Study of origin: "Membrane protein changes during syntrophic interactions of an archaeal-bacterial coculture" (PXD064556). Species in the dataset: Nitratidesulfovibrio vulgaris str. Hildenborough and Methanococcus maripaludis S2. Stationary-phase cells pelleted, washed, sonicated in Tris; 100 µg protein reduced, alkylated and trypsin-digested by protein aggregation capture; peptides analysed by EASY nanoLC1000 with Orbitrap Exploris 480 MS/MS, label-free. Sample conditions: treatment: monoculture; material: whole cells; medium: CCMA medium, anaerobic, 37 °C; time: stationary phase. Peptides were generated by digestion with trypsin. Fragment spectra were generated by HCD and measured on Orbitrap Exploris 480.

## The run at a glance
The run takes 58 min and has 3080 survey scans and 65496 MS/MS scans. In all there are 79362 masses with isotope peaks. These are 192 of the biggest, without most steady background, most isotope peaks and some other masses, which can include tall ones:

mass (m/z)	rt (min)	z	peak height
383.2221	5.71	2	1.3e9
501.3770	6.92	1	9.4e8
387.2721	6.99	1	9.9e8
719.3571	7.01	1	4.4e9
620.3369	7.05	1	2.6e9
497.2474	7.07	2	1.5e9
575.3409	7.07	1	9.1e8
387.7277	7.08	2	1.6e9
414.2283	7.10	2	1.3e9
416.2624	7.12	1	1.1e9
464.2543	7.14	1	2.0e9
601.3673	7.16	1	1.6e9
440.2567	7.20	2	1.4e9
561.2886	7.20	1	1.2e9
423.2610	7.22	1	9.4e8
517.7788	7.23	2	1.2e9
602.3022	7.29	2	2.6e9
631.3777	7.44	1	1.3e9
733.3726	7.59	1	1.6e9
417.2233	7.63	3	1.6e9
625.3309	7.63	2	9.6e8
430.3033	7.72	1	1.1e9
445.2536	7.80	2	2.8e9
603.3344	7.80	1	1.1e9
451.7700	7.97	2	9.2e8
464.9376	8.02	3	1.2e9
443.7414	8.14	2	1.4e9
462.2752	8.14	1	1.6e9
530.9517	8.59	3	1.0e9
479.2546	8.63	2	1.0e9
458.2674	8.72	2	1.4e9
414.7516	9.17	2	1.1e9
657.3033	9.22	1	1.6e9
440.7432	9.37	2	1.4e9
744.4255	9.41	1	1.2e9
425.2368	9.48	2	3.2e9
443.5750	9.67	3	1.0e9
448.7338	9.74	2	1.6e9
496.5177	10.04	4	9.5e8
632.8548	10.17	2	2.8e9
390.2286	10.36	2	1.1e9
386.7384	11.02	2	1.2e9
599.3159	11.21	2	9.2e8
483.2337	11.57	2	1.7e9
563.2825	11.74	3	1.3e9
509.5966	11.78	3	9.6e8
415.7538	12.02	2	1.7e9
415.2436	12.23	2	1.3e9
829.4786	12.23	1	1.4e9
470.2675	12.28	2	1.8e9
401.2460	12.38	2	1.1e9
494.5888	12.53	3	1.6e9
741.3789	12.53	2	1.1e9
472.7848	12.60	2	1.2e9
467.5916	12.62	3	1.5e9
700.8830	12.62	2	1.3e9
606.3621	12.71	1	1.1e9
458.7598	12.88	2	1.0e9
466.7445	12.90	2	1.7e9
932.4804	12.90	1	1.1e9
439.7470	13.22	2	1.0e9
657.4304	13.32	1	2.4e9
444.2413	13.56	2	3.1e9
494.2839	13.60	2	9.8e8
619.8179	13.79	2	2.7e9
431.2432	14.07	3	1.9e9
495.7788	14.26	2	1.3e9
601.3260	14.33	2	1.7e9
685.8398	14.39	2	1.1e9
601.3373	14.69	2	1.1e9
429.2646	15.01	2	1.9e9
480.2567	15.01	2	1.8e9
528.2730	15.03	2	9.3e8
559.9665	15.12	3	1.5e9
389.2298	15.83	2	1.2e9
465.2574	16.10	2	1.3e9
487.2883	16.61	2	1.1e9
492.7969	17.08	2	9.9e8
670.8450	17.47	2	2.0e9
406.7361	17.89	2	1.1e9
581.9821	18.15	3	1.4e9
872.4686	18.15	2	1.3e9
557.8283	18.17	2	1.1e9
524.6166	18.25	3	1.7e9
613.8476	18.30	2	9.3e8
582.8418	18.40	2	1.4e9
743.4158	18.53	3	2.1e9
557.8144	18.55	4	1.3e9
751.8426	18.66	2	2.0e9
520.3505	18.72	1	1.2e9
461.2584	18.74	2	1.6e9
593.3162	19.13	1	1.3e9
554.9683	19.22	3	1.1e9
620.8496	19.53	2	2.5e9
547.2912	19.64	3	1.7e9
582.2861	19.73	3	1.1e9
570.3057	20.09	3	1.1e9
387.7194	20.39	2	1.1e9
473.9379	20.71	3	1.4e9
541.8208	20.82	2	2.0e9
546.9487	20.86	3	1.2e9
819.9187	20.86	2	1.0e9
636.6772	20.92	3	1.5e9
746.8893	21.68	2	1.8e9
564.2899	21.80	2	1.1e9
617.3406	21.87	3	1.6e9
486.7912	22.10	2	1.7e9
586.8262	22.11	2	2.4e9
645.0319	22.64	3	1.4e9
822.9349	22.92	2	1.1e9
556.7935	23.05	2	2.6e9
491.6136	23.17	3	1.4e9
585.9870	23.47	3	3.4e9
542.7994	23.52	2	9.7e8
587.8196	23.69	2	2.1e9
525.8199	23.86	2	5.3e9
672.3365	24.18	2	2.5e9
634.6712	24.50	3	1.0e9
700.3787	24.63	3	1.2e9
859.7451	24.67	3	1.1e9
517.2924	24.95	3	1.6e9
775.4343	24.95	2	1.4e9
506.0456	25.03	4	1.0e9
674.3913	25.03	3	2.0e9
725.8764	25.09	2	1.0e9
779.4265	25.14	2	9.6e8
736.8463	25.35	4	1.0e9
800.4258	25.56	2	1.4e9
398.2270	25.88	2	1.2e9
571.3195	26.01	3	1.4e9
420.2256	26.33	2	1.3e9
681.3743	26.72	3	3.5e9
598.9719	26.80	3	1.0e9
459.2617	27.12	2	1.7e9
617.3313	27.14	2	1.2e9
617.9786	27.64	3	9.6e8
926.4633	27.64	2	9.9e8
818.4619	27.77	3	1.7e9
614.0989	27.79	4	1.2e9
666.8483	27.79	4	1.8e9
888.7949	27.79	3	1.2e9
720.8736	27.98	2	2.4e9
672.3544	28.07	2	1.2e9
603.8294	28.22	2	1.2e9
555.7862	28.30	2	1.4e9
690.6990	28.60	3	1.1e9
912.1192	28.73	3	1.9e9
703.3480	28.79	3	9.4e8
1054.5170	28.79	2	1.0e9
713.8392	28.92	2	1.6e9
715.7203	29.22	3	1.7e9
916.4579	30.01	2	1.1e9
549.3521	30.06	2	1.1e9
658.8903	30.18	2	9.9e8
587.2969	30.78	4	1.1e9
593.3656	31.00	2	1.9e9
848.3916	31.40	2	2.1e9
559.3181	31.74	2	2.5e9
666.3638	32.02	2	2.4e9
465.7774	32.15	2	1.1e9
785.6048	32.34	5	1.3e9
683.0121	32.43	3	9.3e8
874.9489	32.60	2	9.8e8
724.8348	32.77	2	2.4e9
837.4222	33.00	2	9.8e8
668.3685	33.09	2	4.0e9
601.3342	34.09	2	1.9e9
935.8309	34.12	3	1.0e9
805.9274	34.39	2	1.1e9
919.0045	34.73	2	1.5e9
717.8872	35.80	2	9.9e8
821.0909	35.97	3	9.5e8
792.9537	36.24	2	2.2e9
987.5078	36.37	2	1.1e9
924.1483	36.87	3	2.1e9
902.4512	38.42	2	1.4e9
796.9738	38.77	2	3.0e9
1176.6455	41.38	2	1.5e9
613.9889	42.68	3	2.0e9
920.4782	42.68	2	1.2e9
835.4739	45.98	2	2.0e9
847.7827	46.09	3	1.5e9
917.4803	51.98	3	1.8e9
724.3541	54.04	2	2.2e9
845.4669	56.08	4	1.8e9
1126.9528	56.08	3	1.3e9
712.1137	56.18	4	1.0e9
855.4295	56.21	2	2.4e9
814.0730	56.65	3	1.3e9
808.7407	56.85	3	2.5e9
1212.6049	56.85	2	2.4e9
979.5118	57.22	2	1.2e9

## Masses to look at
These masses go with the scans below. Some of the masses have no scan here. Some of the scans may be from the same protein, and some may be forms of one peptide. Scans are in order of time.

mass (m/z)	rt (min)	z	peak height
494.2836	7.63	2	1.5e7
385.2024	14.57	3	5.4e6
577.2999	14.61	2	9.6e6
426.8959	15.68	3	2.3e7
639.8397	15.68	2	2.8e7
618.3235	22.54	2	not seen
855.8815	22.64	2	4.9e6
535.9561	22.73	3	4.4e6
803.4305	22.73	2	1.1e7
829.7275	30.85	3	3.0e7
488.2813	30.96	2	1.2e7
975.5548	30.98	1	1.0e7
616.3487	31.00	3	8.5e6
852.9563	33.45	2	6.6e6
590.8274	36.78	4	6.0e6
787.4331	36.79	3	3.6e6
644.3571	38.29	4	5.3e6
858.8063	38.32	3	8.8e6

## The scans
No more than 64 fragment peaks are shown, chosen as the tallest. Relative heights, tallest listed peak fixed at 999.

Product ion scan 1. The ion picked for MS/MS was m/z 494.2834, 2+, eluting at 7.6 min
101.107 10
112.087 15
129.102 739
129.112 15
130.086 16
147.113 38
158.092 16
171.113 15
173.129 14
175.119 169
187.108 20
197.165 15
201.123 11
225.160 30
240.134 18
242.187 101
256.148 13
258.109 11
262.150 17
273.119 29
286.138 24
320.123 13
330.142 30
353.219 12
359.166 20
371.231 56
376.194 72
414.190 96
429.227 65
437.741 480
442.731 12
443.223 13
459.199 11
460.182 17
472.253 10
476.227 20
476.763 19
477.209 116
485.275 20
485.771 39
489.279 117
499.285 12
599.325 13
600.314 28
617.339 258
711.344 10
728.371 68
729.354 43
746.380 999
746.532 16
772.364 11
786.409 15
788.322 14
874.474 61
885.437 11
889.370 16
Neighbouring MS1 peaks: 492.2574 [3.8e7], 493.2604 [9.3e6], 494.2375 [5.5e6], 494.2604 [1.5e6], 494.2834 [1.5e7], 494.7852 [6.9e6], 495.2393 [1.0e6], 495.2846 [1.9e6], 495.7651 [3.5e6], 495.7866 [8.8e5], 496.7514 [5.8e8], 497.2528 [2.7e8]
Interpreted peaks: y(1) = 175.12, y(2) = 262.15, y(3) = 376.19, y(4) = 489.28, y(5) = 617.34, y(6) = 746.38, y(7) = 874.47, y(7)(2+) = 437.74, b(2) = 242.19, b(3) = 371.23, b(4) = 499.29, y(1)-17 = 158.09, y(3)-17 = 359.17, y(4)-17 = 472.25, y(5)-18 = 599.33, y(5)-17 = 600.31, y(6)-18 = 728.37, y(6)-17 = 729.35, y(7)-17(2+) = 429.23, b(2)-17 = 225.16, b(3)-18 = 353.22, precursor-18(2+) = 485.28, precursor-17(2+) = 485.77, int EQ = 258.11, int QINS = 443.22, Imm-K = 101.11, Imm-R-17 = 112.09, Imm-R = 129.11
Peptide candidates:
- LKEQINSR, 0.99
From: Putative thymidylate synthase (thyA, A0A7J9P468)

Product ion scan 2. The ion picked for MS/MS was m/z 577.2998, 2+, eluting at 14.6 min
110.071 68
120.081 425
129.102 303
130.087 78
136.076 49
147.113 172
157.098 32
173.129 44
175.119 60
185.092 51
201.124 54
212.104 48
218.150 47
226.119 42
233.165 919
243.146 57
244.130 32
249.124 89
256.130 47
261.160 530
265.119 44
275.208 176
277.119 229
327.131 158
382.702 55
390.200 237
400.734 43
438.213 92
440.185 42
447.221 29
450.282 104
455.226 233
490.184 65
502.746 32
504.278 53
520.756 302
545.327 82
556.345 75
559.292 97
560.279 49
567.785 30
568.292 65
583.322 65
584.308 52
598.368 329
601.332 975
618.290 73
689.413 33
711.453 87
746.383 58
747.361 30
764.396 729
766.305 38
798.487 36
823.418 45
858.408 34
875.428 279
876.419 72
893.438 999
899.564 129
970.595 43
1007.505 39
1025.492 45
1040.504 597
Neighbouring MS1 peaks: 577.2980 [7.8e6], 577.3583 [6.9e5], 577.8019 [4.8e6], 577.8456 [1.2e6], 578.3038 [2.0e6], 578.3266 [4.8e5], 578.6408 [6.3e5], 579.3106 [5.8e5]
Interpreted peaks: y(1) = 147.11, y(2) = 275.21, y(4) = 504.28, y(5) = 601.33, y(6) = 764.40, y(6)(2+) = 382.70, y(7) = 893.44, y(7)(2+) = 447.22, y(8) = 1040.50, y(8)(2+) = 520.76, b(2) = 261.16, b(3) = 390.20, y(1)-18 = 129.10, y(1)-17 = 130.09, y(4)-17(2+) = 244.13, y(5)-18 = 583.32, y(5)-17 = 584.31, y(6)-18 = 746.38, y(6)-17 = 747.36, y(7)-18 = 875.43, y(7)-17 = 876.42, y(7)-18(2+) = 438.21, a(2) = 233.17, precursor-18(2+) = 568.29, int PN = 212.10, int FE-28 = 249.12, int FE = 277.12, int PND = 327.13, int FEY = 440.19, int PNDK = 455.23, Imm-F = 120.08, Imm-Y = 136.08
Peptide candidates:
- IFEYPNDKK, 0.99
From: Putative thymidylate synthase (thyA, A0A7J9P468)

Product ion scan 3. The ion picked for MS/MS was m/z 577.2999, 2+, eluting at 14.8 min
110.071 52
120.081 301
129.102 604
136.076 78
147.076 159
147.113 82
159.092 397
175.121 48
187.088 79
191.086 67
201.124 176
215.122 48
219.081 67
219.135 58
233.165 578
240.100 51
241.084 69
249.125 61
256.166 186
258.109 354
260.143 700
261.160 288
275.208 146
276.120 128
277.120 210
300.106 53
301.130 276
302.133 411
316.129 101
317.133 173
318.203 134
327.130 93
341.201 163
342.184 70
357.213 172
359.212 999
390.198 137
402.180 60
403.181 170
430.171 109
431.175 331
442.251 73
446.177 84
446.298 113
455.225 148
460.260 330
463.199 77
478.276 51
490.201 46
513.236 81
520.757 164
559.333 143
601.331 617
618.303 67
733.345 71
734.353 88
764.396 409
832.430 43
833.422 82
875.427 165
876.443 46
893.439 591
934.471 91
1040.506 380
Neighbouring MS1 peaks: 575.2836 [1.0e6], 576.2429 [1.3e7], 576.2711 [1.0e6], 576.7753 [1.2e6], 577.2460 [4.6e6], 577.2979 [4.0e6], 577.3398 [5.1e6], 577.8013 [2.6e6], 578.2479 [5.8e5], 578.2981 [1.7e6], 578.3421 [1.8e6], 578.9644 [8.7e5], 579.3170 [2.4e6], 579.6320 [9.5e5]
The same precursor as scan 2 and at about the same time. Shared peaks include scan 2's b(3), y(1), y(2), y(5), y(6), y(7), y(8) and y(8)(2+).
Interpreted peaks: y(1) = 147.11, y(2) = 275.21, y(5) = 601.33, y(6) = 764.40, y(7) = 893.44, y(8) = 1040.51, y(8)(2+) = 520.76, b(2) = 261.16, b(3) = 390.20, y(1)-18 = 129.10, y(7)-18 = 875.43, a(2) = 233.17, int PND = 327.13, int PNDK = 455.23, Imm-F = 120.08, Imm-Y = 136.08
Peptide candidates:
- IFEYPNDKK, 0.99
From: Putative thymidylate synthase (thyA, A0A7J9P468)

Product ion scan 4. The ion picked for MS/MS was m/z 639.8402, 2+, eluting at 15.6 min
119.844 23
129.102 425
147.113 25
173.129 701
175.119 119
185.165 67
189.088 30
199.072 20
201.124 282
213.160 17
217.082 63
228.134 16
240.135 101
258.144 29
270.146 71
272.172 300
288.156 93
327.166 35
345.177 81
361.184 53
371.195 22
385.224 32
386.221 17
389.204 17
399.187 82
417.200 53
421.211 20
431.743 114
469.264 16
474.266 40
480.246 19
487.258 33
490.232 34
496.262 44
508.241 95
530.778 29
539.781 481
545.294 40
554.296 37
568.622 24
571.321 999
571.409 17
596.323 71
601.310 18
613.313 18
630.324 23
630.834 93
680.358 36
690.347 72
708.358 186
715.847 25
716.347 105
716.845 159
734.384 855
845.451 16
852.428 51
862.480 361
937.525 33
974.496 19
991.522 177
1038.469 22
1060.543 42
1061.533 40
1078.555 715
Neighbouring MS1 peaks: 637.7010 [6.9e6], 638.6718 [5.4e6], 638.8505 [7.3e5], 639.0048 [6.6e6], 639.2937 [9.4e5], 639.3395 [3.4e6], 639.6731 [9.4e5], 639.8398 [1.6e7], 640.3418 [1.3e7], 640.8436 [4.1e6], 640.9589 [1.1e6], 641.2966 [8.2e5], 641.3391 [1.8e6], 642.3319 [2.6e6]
Interpreted peaks: y(1) = 175.12, y(3) = 361.18, y(4) = 474.27, y(5) = 571.32, y(6) = 734.38, y(7) = 862.48, y(7)(2+) = 431.74, y(8) = 991.52, y(8)(2+) = 496.26, y(9) = 1078.56, y(9)(2+) = 539.78, y(10)(2+) = 596.32, b(2) = 201.12, b(3) = 288.16, b(4) = 417.20, b(5) = 545.29, b(6) = 708.36, y(5)-17 = 554.30, y(7)-17 = 845.45, y(8)-17 = 974.50, y(8)-18(2+) = 487.26, y(9)-18 = 1060.54, y(9)-17 = 1061.53, y(9)-18(2+) = 530.78, b(3)-18 = 270.15, b(4)-18 = 399.19, b(6)-18 = 690.35, a(2) = 173.13, a(4) = 389.20, a(6) = 680.36, precursor-18(2+) = 630.83, int SE-28 = 189.09, int SE-18 = 199.07, int SE = 217.08, int EK-18 = 240.14, int EK = 258.14, int SEK-18 = 327.17, int SEK = 345.18, int EKY = 421.21, int SEKY = 508.24
Peptide candidates:
- SISEKYPLGER, 0.99
From: Putative thymidylate synthase (thyA, A0A7J9P468)

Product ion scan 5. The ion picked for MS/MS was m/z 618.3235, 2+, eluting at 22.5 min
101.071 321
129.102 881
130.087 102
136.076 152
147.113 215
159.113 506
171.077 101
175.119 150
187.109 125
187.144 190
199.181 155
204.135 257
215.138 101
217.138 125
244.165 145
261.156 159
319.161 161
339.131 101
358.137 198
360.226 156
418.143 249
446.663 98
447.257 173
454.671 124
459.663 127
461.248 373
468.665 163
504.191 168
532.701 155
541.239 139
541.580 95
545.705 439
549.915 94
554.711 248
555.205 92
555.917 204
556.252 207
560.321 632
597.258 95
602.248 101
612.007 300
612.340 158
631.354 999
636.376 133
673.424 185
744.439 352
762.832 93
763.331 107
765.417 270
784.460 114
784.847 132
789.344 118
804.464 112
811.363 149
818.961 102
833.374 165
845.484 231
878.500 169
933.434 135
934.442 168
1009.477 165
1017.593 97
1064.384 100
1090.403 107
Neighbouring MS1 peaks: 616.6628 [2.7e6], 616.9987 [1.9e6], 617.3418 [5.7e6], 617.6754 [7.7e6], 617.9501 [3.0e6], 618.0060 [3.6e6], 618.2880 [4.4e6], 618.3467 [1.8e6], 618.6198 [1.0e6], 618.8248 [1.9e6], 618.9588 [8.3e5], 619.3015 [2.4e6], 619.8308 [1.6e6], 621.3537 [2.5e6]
Interpreted peaks: y(1) = 147.11, y(2) = 261.16, y(3) = 360.23, y(5) = 636.38, y(6) = 765.42, y(7) = 878.50, b(3) = 358.14, b(6) = 763.33, y(1)-18 = 129.10, y(1)-17 = 130.09, Imm-Q = 101.07, Imm-Y = 136.08
Peptide candidates:
- NDQIEYIVNK, 0.90
From: Putative thymidylate synthase (thyA, A0A7J9P468)

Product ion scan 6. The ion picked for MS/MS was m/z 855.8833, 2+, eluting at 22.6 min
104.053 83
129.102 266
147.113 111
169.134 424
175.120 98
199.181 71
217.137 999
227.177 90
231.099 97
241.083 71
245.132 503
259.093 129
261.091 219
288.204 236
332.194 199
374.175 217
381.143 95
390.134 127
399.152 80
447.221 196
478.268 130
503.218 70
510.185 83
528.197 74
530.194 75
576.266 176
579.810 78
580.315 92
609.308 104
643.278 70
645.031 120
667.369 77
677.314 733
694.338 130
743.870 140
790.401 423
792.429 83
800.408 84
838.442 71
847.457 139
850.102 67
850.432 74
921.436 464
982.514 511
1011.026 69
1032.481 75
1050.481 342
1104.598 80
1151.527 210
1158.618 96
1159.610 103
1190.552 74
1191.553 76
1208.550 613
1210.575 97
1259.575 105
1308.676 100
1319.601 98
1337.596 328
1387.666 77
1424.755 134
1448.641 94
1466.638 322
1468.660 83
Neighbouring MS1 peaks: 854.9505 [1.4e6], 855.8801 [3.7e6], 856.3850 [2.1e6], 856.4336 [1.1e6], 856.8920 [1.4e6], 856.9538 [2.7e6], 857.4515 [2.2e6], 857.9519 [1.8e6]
Interpreted peaks: y(1) = 147.11, y(3) = 332.19, y(4) = 447.22, y(5) = 576.27, y(6) = 677.31, y(7) = 790.40, y(8) = 921.44, y(9) = 1050.48, y(10) = 1151.53, y(11) = 1208.55, y(12) = 1337.60, y(13) = 1466.64, b(2) = 245.13, b(3) = 374.18, b(4) = 503.22, y(1)-18 = 129.10, b(6)-18 = 643.28, a(2) = 217.14, int TE = 231.10, int EE-18 = 241.08, int EE = 259.09, int ME = 261.09, int MEE = 390.13, Imm-M = 104.05
Peptide candidates:
- IMEEGTEMITEDGQK, 0.99
From: Putative thymidylate synthase (thyA, A0A7J9P468)

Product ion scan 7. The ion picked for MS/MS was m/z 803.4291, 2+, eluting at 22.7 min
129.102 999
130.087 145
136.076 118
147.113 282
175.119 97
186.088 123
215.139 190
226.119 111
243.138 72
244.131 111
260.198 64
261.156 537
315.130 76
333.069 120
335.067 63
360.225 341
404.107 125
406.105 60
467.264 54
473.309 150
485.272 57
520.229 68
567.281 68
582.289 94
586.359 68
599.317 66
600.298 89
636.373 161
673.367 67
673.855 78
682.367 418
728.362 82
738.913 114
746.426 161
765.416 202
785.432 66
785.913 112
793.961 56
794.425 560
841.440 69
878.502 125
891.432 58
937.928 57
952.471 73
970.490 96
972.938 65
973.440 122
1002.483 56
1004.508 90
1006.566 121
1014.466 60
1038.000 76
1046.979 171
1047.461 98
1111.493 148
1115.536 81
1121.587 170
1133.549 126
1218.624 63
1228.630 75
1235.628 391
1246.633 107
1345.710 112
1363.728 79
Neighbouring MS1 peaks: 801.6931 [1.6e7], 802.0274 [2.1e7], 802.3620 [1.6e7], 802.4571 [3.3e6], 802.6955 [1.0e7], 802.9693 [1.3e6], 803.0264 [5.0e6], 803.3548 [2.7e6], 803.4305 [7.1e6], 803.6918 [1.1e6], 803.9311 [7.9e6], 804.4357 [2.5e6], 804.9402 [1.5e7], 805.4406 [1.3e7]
Compared with scan 5, this peptide measures about 370.21 Da heavier. Recurring here: that scan's y(1), y(2), y(3), y(5), y(6) and y(7). Moved by the same mass: scan 5's b(3) to 728.36 (b(6) here), b(6) to 1133.55 (b(9) here).
Interpreted peaks: y(1) = 147.11, y(2) = 261.16, y(3) = 360.23, y(4) = 473.31, y(5) = 636.37, y(6) = 765.42, y(7) = 878.50, y(8) = 1006.57, y(9) = 1121.59, y(10) = 1235.63, y(11) = 1363.73, y(11)(2+) = 682.37, y(12)(2+) = 738.91, b(2) = 243.14, b(4) = 485.27, b(5) = 600.30, b(6) = 728.36, b(7) = 841.44, b(8) = 970.49, b(9) = 1133.55, b(9)(2+) = 567.28, b(10) = 1246.63, b(11) = 1345.71, y(1)-18 = 129.10, y(1)-17 = 130.09, y(2)-17 = 244.13, y(11)-18(2+) = 673.37, y(11)-17(2+) = 673.86, b(4)-18 = 467.26, b(5)-18 = 582.29, b(8)-18 = 952.47, b(9)-18 = 1115.54, b(10)-18 = 1228.63, a(2) = 215.14, precursor-18(2+) = 794.43, Imm-Y = 136.08
Peptide candidates:
- ELKNDQIEYIVNK, 0.99
From: Putative thymidylate synthase (thyA, A0A7J9P468)

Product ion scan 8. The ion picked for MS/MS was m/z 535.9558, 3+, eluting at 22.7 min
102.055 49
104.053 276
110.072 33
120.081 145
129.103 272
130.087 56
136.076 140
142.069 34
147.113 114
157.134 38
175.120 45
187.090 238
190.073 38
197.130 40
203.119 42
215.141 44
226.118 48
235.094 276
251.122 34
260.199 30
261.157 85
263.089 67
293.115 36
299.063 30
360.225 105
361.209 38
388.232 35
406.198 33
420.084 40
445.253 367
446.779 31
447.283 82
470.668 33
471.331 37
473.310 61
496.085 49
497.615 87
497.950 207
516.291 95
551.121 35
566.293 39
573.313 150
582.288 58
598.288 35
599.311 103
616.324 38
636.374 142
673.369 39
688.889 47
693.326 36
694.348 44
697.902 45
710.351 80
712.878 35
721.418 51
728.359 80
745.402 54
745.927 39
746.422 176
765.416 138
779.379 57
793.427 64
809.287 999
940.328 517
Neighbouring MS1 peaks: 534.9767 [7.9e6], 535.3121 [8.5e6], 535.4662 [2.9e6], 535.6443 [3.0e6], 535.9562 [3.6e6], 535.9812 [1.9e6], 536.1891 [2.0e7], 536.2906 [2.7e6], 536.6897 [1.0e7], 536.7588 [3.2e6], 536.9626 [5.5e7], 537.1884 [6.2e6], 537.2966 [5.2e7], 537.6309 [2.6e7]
The same neutral mass as scan 7, in a different charge state and at about the same time. Recurring here: scan 7's b(6), y(1), y(2), y(3), y(4), y(5) and y(6).
Interpreted peaks: y(1) = 147.11, y(2) = 261.16, y(3) = 360.23, y(4) = 473.31, y(5) = 636.37, y(6) = 765.42, b(6) = 728.36, y(1)-18 = 129.10, y(1)-17 = 130.09, b(5)-18 = 582.29, b(6)-18 = 710.35, a(1) = 102.06, a(2) = 215.14, Imm-Y = 136.08
Peptide candidates:
- ELKNDQIEYIVNK, 0.99
From: Putative thymidylate synthase (thyA, A0A7J9P468)

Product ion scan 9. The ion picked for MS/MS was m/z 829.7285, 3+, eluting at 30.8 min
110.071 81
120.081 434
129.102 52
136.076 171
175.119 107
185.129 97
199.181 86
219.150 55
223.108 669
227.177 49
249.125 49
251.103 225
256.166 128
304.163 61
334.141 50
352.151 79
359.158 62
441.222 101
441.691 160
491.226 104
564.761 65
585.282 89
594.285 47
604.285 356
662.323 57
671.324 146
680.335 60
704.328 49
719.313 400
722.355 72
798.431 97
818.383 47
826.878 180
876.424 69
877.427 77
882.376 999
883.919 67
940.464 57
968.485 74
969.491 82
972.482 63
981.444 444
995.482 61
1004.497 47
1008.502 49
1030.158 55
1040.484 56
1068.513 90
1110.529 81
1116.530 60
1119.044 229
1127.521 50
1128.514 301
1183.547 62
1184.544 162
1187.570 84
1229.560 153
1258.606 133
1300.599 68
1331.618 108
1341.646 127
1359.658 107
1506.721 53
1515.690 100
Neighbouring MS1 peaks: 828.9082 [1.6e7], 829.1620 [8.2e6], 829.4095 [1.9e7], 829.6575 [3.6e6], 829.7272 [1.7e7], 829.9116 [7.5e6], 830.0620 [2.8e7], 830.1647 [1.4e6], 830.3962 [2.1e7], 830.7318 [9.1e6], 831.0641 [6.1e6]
Interpreted peaks: y(1) = 175.12, y(2) = 304.16, y(3) = 441.22, y(4) = 604.29, y(5) = 719.31, y(6) = 882.38, y(6)(2+) = 441.69, y(7) = 981.44, y(7)(2+) = 491.23, y(8) = 1128.51, y(8)(2+) = 564.76, y(9) = 1229.56, y(10) = 1300.60, y(13) = 1515.69, y(14)(2+) = 826.88, y(18)(2+) = 1068.51, y(19)(2+) = 1119.04, b(2) = 251.10, b(3) = 352.15, b(8) = 972.48, b(10) = 1116.53, b(11) = 1187.57, b(11)(2+) = 594.29, b(12) = 1258.61, b(13) = 1359.66, b(13)(2+) = 680.34, b(14) = 1506.72, y(17)-17(2+) = 995.48, y(19)-17(2+) = 1110.53, b(3)-18 = 334.14, b(6)-18 = 704.33, b(11)-18(2+) = 585.28, b(13)-18 = 1341.65, b(13)-18(2+) = 671.32, b(16)-17(2+) = 876.42, a(2) = 223.11, int LL-28 = 199.18, int LL = 227.18, int TF = 249.13, int TEQ = 359.16, Imm-H = 110.07, Imm-F = 120.08, Imm-Y = 136.08
Peptide candidates:
- SYTEQLLHGSAATFVYDYHER, 0.99
From: Putative thymidylate synthase (thyA, A0A7J9P468)

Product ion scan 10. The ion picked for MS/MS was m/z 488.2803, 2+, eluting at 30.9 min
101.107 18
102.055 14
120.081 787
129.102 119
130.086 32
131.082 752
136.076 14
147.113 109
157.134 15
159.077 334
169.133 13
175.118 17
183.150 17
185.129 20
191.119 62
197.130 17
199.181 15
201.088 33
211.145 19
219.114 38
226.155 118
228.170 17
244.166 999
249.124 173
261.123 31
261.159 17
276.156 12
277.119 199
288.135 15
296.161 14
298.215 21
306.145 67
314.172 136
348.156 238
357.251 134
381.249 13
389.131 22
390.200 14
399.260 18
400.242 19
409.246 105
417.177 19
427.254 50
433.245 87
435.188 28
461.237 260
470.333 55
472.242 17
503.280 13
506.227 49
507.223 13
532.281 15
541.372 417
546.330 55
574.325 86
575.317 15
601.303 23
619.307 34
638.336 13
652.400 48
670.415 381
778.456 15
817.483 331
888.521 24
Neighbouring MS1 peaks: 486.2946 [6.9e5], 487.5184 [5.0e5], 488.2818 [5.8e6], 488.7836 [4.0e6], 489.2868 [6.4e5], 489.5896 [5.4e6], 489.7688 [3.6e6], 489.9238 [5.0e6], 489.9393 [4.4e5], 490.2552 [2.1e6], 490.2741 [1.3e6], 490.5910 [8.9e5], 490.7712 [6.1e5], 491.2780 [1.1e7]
Interpreted peaks: y(1) = 147.11, y(2) = 244.17, y(3) = 357.25, y(4) = 470.33, y(5) = 541.37, y(6) = 670.42, y(7) = 817.48, y(7)(2+) = 409.25, y(8) = 888.52, b(2) = 159.08, b(3) = 306.15, b(4) = 435.19, b(5) = 506.23, b(6) = 619.31, y(1)-18 = 129.10, y(1)-17 = 130.09, y(2)-18 = 226.16, y(6)-18 = 652.40, y(7)-18(2+) = 400.24, b(3)-18 = 288.14, b(4)-18 = 417.18, b(6)-18 = 601.30, a(2) = 131.08, int AL-28 = 157.13, int IP-28 = 183.15, int AL = 185.13, int AF-28 = 191.12, int EA = 201.09, int IP = 211.15, int AF = 219.11, int FE-28 = 249.12, int FE = 277.12, int EAL-18 = 296.16, int ALI = 298.22, int EAL = 314.17, int AFE = 348.16, int EALI = 427.25, int FEAL = 461.24, Imm-K = 101.11, Imm-E = 102.06, Imm-F = 120.08
Peptide candidates:
- SAFEALIPK, 0.99
From: Putative thymidylate synthase (thyA, A0A7J9P468)

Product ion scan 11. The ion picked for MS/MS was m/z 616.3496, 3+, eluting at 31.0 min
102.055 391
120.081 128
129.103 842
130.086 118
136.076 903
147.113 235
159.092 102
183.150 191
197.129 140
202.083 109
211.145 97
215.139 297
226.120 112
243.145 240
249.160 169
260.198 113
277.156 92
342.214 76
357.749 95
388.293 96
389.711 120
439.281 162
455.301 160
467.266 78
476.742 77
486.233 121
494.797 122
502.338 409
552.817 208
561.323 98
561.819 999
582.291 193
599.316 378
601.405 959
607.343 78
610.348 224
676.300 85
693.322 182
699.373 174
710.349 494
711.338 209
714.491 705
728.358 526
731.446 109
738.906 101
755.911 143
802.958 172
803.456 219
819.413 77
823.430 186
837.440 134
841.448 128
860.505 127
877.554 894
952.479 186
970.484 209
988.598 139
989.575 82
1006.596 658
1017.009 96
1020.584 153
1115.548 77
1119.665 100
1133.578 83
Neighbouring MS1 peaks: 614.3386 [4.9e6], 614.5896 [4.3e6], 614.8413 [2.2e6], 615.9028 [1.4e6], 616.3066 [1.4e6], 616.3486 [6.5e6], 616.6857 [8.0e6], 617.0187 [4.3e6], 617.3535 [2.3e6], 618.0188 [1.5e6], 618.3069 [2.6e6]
Against scan 8, the neutral mass is about 241.18 Da heavier. The peaks in common include scan 8's b(6) and y(1). Shifted by that mass: that scan's y(2) to 502.34 (y(4) here), y(3) to 601.41 (y(5) here), y(4) to 714.49 (y(6) here), y(5) to 877.55 (y(7) here), y(6) to 1006.60 (y(8) here).
Interpreted peaks: y(1) = 147.11, y(2) = 260.20, y(3) = 388.29, y(4) = 502.34, y(5) = 601.41, y(6) = 714.49, y(6)(2+) = 357.75, y(7) = 877.55, y(7)(2+) = 439.28, y(8) = 1006.60, y(12)(2+) = 738.91, y(13)(2+) = 802.96, b(6) = 728.36, b(7) = 841.45, b(8) = 970.48, y(1)-18 = 129.10, y(1)-17 = 130.09, y(8)-17 = 989.58, y(8)-18(2+) = 494.80, b(4)-18 = 467.27, b(5)-18 = 582.29, b(6)-18 = 710.35, b(6)-17 = 711.34, b(7)-18 = 823.43, b(8)-18 = 952.48, b(8)-18(2+) = 476.74, b(9)-18 = 1115.55, a(1) = 102.06, a(2) = 215.14, precursor-18(3+) = 610.35, int KN = 243.15, int YI-28 = 249.16, int YI = 277.16, int VNK = 342.21, int IVNK = 455.30, int KNDQ = 486.23, Imm-Y = 136.08, y(13)(2+)+i = 803.46
Peptide candidates:
- ELKNDQIEYIVNKLK, 0.99
From: Putative thymidylate synthase (thyA, A0A7J9P468)

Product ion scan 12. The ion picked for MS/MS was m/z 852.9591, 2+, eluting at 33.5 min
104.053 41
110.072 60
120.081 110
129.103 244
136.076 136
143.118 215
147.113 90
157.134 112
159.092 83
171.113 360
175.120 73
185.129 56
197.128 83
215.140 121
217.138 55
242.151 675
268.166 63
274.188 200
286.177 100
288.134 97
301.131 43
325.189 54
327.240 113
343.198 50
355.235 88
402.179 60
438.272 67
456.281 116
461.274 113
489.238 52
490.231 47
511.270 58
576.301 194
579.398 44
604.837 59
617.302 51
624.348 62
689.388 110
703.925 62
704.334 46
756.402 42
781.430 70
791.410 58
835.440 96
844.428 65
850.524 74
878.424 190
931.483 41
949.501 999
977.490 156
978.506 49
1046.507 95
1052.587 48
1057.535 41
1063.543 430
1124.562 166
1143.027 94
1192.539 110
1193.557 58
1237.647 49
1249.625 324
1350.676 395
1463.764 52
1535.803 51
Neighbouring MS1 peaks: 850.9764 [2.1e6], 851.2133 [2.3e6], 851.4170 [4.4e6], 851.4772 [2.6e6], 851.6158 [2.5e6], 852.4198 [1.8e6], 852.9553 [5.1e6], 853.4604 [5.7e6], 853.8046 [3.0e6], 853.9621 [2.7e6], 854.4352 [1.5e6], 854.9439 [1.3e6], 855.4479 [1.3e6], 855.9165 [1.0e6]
Interpreted peaks: y(1) = 147.11, y(4) = 461.27, y(5) = 576.30, y(6) = 689.39, y(8) = 949.50, y(9) = 1063.54, y(10) = 1249.63, y(11) = 1350.68, y(12) = 1463.76, b(2) = 171.11, b(3) = 242.15, b(4) = 355.24, b(5) = 456.28, b(7) = 756.40, y(1)-18 = 129.10, y(8)-18 = 931.48, y(9)-17 = 1046.51, b(5)-18 = 438.27, b(6)-18 = 624.35, b(8)-18 = 835.44, a(2) = 143.12, a(4) = 327.24, int AI-28 = 157.13, int AI = 185.13, int IT-18 = 197.13, int IT = 215.14, int AIT-18 = 268.17, int AIT = 286.18, int TW = 288.13, int WN = 301.13, int TWN = 402.18, int PYID = 489.24, Imm-Y = 136.08, Imm-W = 159.09
Peptide candidates:
- AVAITWNPYIDQSVK, 0.99
From: Putative thymidylate synthase (thyA, A0A7J9P468)
Apparently also in the isolation window: LRPLVAAEKDDLLFVSSEESAIR [z=3] - y(1) = 175.12, b(5) = 579.40, y(8) = 878.42, y(9) = 977.49, y(10) = 1124.56, y(11) = 1237.65

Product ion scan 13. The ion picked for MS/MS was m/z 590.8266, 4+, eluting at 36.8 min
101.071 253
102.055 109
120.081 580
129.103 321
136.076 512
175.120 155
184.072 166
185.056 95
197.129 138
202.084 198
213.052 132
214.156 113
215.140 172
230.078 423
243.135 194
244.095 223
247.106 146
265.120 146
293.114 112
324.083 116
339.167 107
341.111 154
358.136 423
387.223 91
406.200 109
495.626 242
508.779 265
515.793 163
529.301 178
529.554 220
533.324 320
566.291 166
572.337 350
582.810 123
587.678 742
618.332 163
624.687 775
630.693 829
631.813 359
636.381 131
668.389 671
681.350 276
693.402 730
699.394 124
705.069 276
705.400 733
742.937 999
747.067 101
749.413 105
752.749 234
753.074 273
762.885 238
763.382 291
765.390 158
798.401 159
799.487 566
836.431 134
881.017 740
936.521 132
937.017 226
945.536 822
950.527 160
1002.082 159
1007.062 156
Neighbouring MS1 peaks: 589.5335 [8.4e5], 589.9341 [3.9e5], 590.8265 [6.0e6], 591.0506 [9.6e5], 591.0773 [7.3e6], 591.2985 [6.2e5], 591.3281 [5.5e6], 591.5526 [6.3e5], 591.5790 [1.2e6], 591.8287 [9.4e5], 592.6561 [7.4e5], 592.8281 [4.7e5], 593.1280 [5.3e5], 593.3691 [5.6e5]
Interpreted peaks: y(1) = 175.12, y(6)(2+) = 387.22, y(8)(2+) = 515.79, y(9)(2+) = 572.34, y(10)(2+) = 636.38, y(11)(2+) = 693.40, y(12)(2+) = 742.94, y(12)(3+) = 495.63, y(13)(2+) = 799.49, y(13)(3+) = 533.32, y(14)(2+) = 881.02, y(14)(3+) = 587.68, y(15)(2+) = 945.54, y(15)(3+) = 630.69, y(16)(2+) = 1002.08, y(16)(3+) = 668.39, y(18)(3+) = 749.41, b(2) = 230.08, b(3) = 358.14, y(15)-18(2+) = 936.52, y(15)-17(2+) = 937.02, b(2)-17 = 213.05, b(3)-17 = 341.11, a(2) = 202.08, int IE-28 = 215.14, int IE = 243.14, int DQ = 244.10, int EY-28 = 265.12, int EY = 293.11, int IEY = 406.20, Imm-Q = 101.07, Imm-E = 102.06, Imm-Y = 136.08
Peptide candidates:
- NDQIEYIVNKLKEQINSRR, 0.99
From: Putative thymidylate synthase (thyA, A0A7J9P468)

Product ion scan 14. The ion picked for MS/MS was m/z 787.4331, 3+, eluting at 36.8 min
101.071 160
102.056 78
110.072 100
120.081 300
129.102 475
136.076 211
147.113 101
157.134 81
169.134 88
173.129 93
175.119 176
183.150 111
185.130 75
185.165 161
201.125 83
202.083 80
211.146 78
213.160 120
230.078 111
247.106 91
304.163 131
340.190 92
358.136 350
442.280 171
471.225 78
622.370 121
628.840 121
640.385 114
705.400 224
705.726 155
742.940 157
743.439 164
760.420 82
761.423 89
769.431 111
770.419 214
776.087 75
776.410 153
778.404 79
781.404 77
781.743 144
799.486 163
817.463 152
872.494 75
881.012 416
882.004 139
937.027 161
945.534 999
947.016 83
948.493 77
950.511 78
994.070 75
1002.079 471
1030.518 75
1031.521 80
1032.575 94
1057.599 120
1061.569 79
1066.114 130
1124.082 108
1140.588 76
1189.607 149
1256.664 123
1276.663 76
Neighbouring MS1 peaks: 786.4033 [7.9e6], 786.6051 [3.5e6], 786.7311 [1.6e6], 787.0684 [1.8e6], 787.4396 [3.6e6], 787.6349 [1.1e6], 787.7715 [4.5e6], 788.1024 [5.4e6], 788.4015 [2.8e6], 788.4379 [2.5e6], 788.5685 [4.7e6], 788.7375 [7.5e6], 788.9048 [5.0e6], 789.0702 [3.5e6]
Same neutral mass as scan 13, in a different charge state and at about the same time. Recurring here: scan 13's b(2), b(3), y(1), y(12)(2+), y(13)(2+), y(14)(2+), y(15)(2+) and y(16)(2+).
Interpreted peaks: y(1) = 175.12, y(12)(2+) = 742.94, y(13)(2+) = 799.49, y(14)(2+) = 881.01, y(15)(2+) = 945.53, y(16)(2+) = 1002.08, y(17)(2+) = 1066.11, b(2) = 230.08, b(3) = 358.14, b(4) = 471.23, y(14)-17(2+) = 872.49, y(15)-17(2+) = 937.03, y(17)-17(2+) = 1057.60, a(2) = 202.08, precursor-17(3+) = 781.74, Imm-Q = 101.07, Imm-E = 102.06, Imm-Y = 136.08, y(12)(2+)+i = 743.44
Peptide candidates:
- NDQIEYIVNKLKEQINSRR, 0.90
From: Putative thymidylate synthase (thyA, A0A7J9P468)

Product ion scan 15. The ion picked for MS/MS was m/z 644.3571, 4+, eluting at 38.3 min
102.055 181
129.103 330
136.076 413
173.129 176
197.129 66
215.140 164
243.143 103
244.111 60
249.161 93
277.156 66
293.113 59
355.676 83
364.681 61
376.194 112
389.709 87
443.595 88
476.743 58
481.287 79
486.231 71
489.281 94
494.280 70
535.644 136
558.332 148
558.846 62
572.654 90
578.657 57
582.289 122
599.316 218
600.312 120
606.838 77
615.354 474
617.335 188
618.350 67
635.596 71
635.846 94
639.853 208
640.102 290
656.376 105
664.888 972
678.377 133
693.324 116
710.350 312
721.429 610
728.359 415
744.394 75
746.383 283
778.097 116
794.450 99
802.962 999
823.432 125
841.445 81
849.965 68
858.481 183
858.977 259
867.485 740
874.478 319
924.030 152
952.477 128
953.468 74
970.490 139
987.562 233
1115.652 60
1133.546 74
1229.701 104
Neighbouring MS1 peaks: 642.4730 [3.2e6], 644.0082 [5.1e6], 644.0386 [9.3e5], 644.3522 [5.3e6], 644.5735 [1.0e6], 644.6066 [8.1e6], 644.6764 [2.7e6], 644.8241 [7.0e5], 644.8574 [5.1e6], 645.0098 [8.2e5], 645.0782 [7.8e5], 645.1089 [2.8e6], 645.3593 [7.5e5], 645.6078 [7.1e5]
Compared with scan 11, the neutral mass is about 727.37 Da heavier. Recurring here: scan 11's b(6), b(7) and b(8). Shifted by that mass, divided by the ion's charge: that scan's y(1) to 874.48 (y(7) here), y(2) to 987.56 (y(8) here), y(3) to 1115.65 (y(9) here), y(4) to 1229.70 (y(10) here), y(6)(2+) to 721.43 (y(12)(2+) here).
Interpreted peaks: y(3) = 376.19, y(4) = 489.28, y(5) = 617.34, y(6) = 746.38, y(7) = 874.48, y(8) = 987.56, y(8)(2+) = 494.28, y(9) = 1115.65, y(9)(2+) = 558.33, y(10) = 1229.70, y(10)(2+) = 615.35, y(11)(2+) = 664.89, y(11)(3+) = 443.60, y(12)(2+) = 721.43, y(12)(3+) = 481.29, y(13)(2+) = 802.96, y(13)(3+) = 535.64, y(14)(2+) = 867.49, y(14)(3+) = 578.66, y(15)(2+) = 924.03, y(19)(3+) = 778.10, b(4)(2+) = 243.14, b(6) = 728.36, b(6)(2+) = 364.68, b(7) = 841.45, b(8) = 970.49, b(9) = 1133.55, y(5)-17 = 600.31, y(10)-17(2+) = 606.84, y(11)-17(2+) = 656.38, y(13)-17(2+) = 794.45, y(14)-18(2+) = 858.48, y(14)-17(2+) = 858.98, b(5)-18 = 582.29, b(6)-18 = 710.35, b(6)-18(2+) = 355.68, b(7)-18 = 823.43, b(8)-18 = 952.48, b(8)-17 = 953.47, b(8)-18(2+) = 476.74, a(1) = 102.06, a(2) = 215.14, precursor-18(4+) = 639.85, precursor-17(4+) = 640.10, int YI-28 = 249.16, int YI = 277.16, int EY = 293.11, int KNDQ = 486.23, Imm-Y = 136.08
Peptide candidates:
- ELKNDQIEYIVNKLKEQINSR, 0.99
From: Putative thymidylate synthase (thyA, A0A7J9P468)

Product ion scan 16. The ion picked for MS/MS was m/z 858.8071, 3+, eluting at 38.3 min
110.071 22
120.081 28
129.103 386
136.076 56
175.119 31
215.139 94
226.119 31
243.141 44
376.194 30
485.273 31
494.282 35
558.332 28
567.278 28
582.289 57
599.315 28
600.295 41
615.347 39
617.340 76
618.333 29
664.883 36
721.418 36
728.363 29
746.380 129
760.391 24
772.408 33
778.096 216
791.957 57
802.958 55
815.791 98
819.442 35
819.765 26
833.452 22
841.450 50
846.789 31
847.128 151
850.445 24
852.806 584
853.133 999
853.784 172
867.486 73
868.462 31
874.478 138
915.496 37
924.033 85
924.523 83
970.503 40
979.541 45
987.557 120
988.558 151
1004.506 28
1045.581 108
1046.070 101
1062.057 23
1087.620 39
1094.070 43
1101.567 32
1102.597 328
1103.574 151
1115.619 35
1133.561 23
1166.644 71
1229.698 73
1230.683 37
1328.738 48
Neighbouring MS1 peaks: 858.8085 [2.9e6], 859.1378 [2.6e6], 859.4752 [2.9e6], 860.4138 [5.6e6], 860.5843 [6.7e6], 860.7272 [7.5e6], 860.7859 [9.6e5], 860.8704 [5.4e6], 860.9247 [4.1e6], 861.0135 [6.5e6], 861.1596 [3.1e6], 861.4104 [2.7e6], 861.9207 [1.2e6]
Same neutral mass as scan 15, in a different charge state and at about the same time. Shared peaks include scan 15's y(10), y(10)(2+), y(11)(2+), y(12)(2+), y(13)(2+), y(14)(2+), y(15)(2+) and y(19)(3+).
Interpreted peaks: y(1) = 175.12, y(3) = 376.19, y(5) = 617.34, y(6) = 746.38, y(7) = 874.48, y(8) = 987.56, y(8)(2+) = 494.28, y(9)(2+) = 558.33, y(10) = 1229.70, y(10)(2+) = 615.35, y(11) = 1328.74, y(11)(2+) = 664.88, y(12)(2+) = 721.42, y(13)(2+) = 802.96, y(14)(2+) = 867.49, y(15)(2+) = 924.03, y(17)(2+) = 1045.58, y(18)(2+) = 1102.60, y(19)(2+) = 1166.64, y(19)(3+) = 778.10, y(20)(3+) = 815.79, b(4) = 485.27, b(4)(2+) = 243.14, b(5) = 600.30, b(6) = 728.36, b(7) = 841.45, b(8) = 970.50, b(9) = 1133.56, b(9)(2+) = 567.28, b(16)(2+) = 979.54, y(5)-18 = 599.32, y(15)-17(2+) = 915.50, y(18)-17(2+) = 1094.07, b(5)-18 = 582.29, a(2) = 215.14, precursor-18(3+) = 852.81, precursor-17(3+) = 853.13, Imm-Y = 136.08
Peptide candidates:
- ELKNDQIEYIVNKLKEQINSR, 0.99
From: Putative thymidylate synthase (thyA, A0A7J9P468)

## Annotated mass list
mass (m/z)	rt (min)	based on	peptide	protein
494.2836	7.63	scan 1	LKEQINSR	thyA
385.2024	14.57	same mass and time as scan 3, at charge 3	IFEYPNDKK	thyA
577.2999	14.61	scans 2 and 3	IFEYPNDKK	thyA
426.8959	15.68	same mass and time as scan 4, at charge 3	SISEKYPLGER	thyA
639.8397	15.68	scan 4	SISEKYPLGER	thyA
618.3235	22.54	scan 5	NDQIEYIVNK	thyA
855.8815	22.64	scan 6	IMEEGTEMITEDGQK	thyA
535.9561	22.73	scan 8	ELKNDQIEYIVNK	thyA
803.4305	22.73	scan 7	ELKNDQIEYIVNK	thyA
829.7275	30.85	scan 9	SYTEQLLHGSAATFVYDYHER	thyA
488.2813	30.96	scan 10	SAFEALIPK	thyA
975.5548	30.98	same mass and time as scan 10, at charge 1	SAFEALIPK	thyA
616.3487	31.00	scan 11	ELKNDQIEYIVNKLK	thyA
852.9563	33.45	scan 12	AVAITWNPYIDQSVK	thyA
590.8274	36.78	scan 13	NDQIEYIVNKLKEQINSRR	thyA
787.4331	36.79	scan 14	NDQIEYIVNKLKEQINSRR	thyA
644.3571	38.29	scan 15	ELKNDQIEYIVNKLKEQINSR	thyA
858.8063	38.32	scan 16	ELKNDQIEYIVNKLKEQINSR	thyA

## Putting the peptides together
- Scans 1, 2, 3, 4, 5, 6, 7, 8, 9, 10, 11, 12, 13, 14, 15 and 16: 12 peptides of Putative thymidylate synthase (thyA, A0A7J9P468). These scans cover residues 11-34, 52-62 and 66-132 of its 212 residues.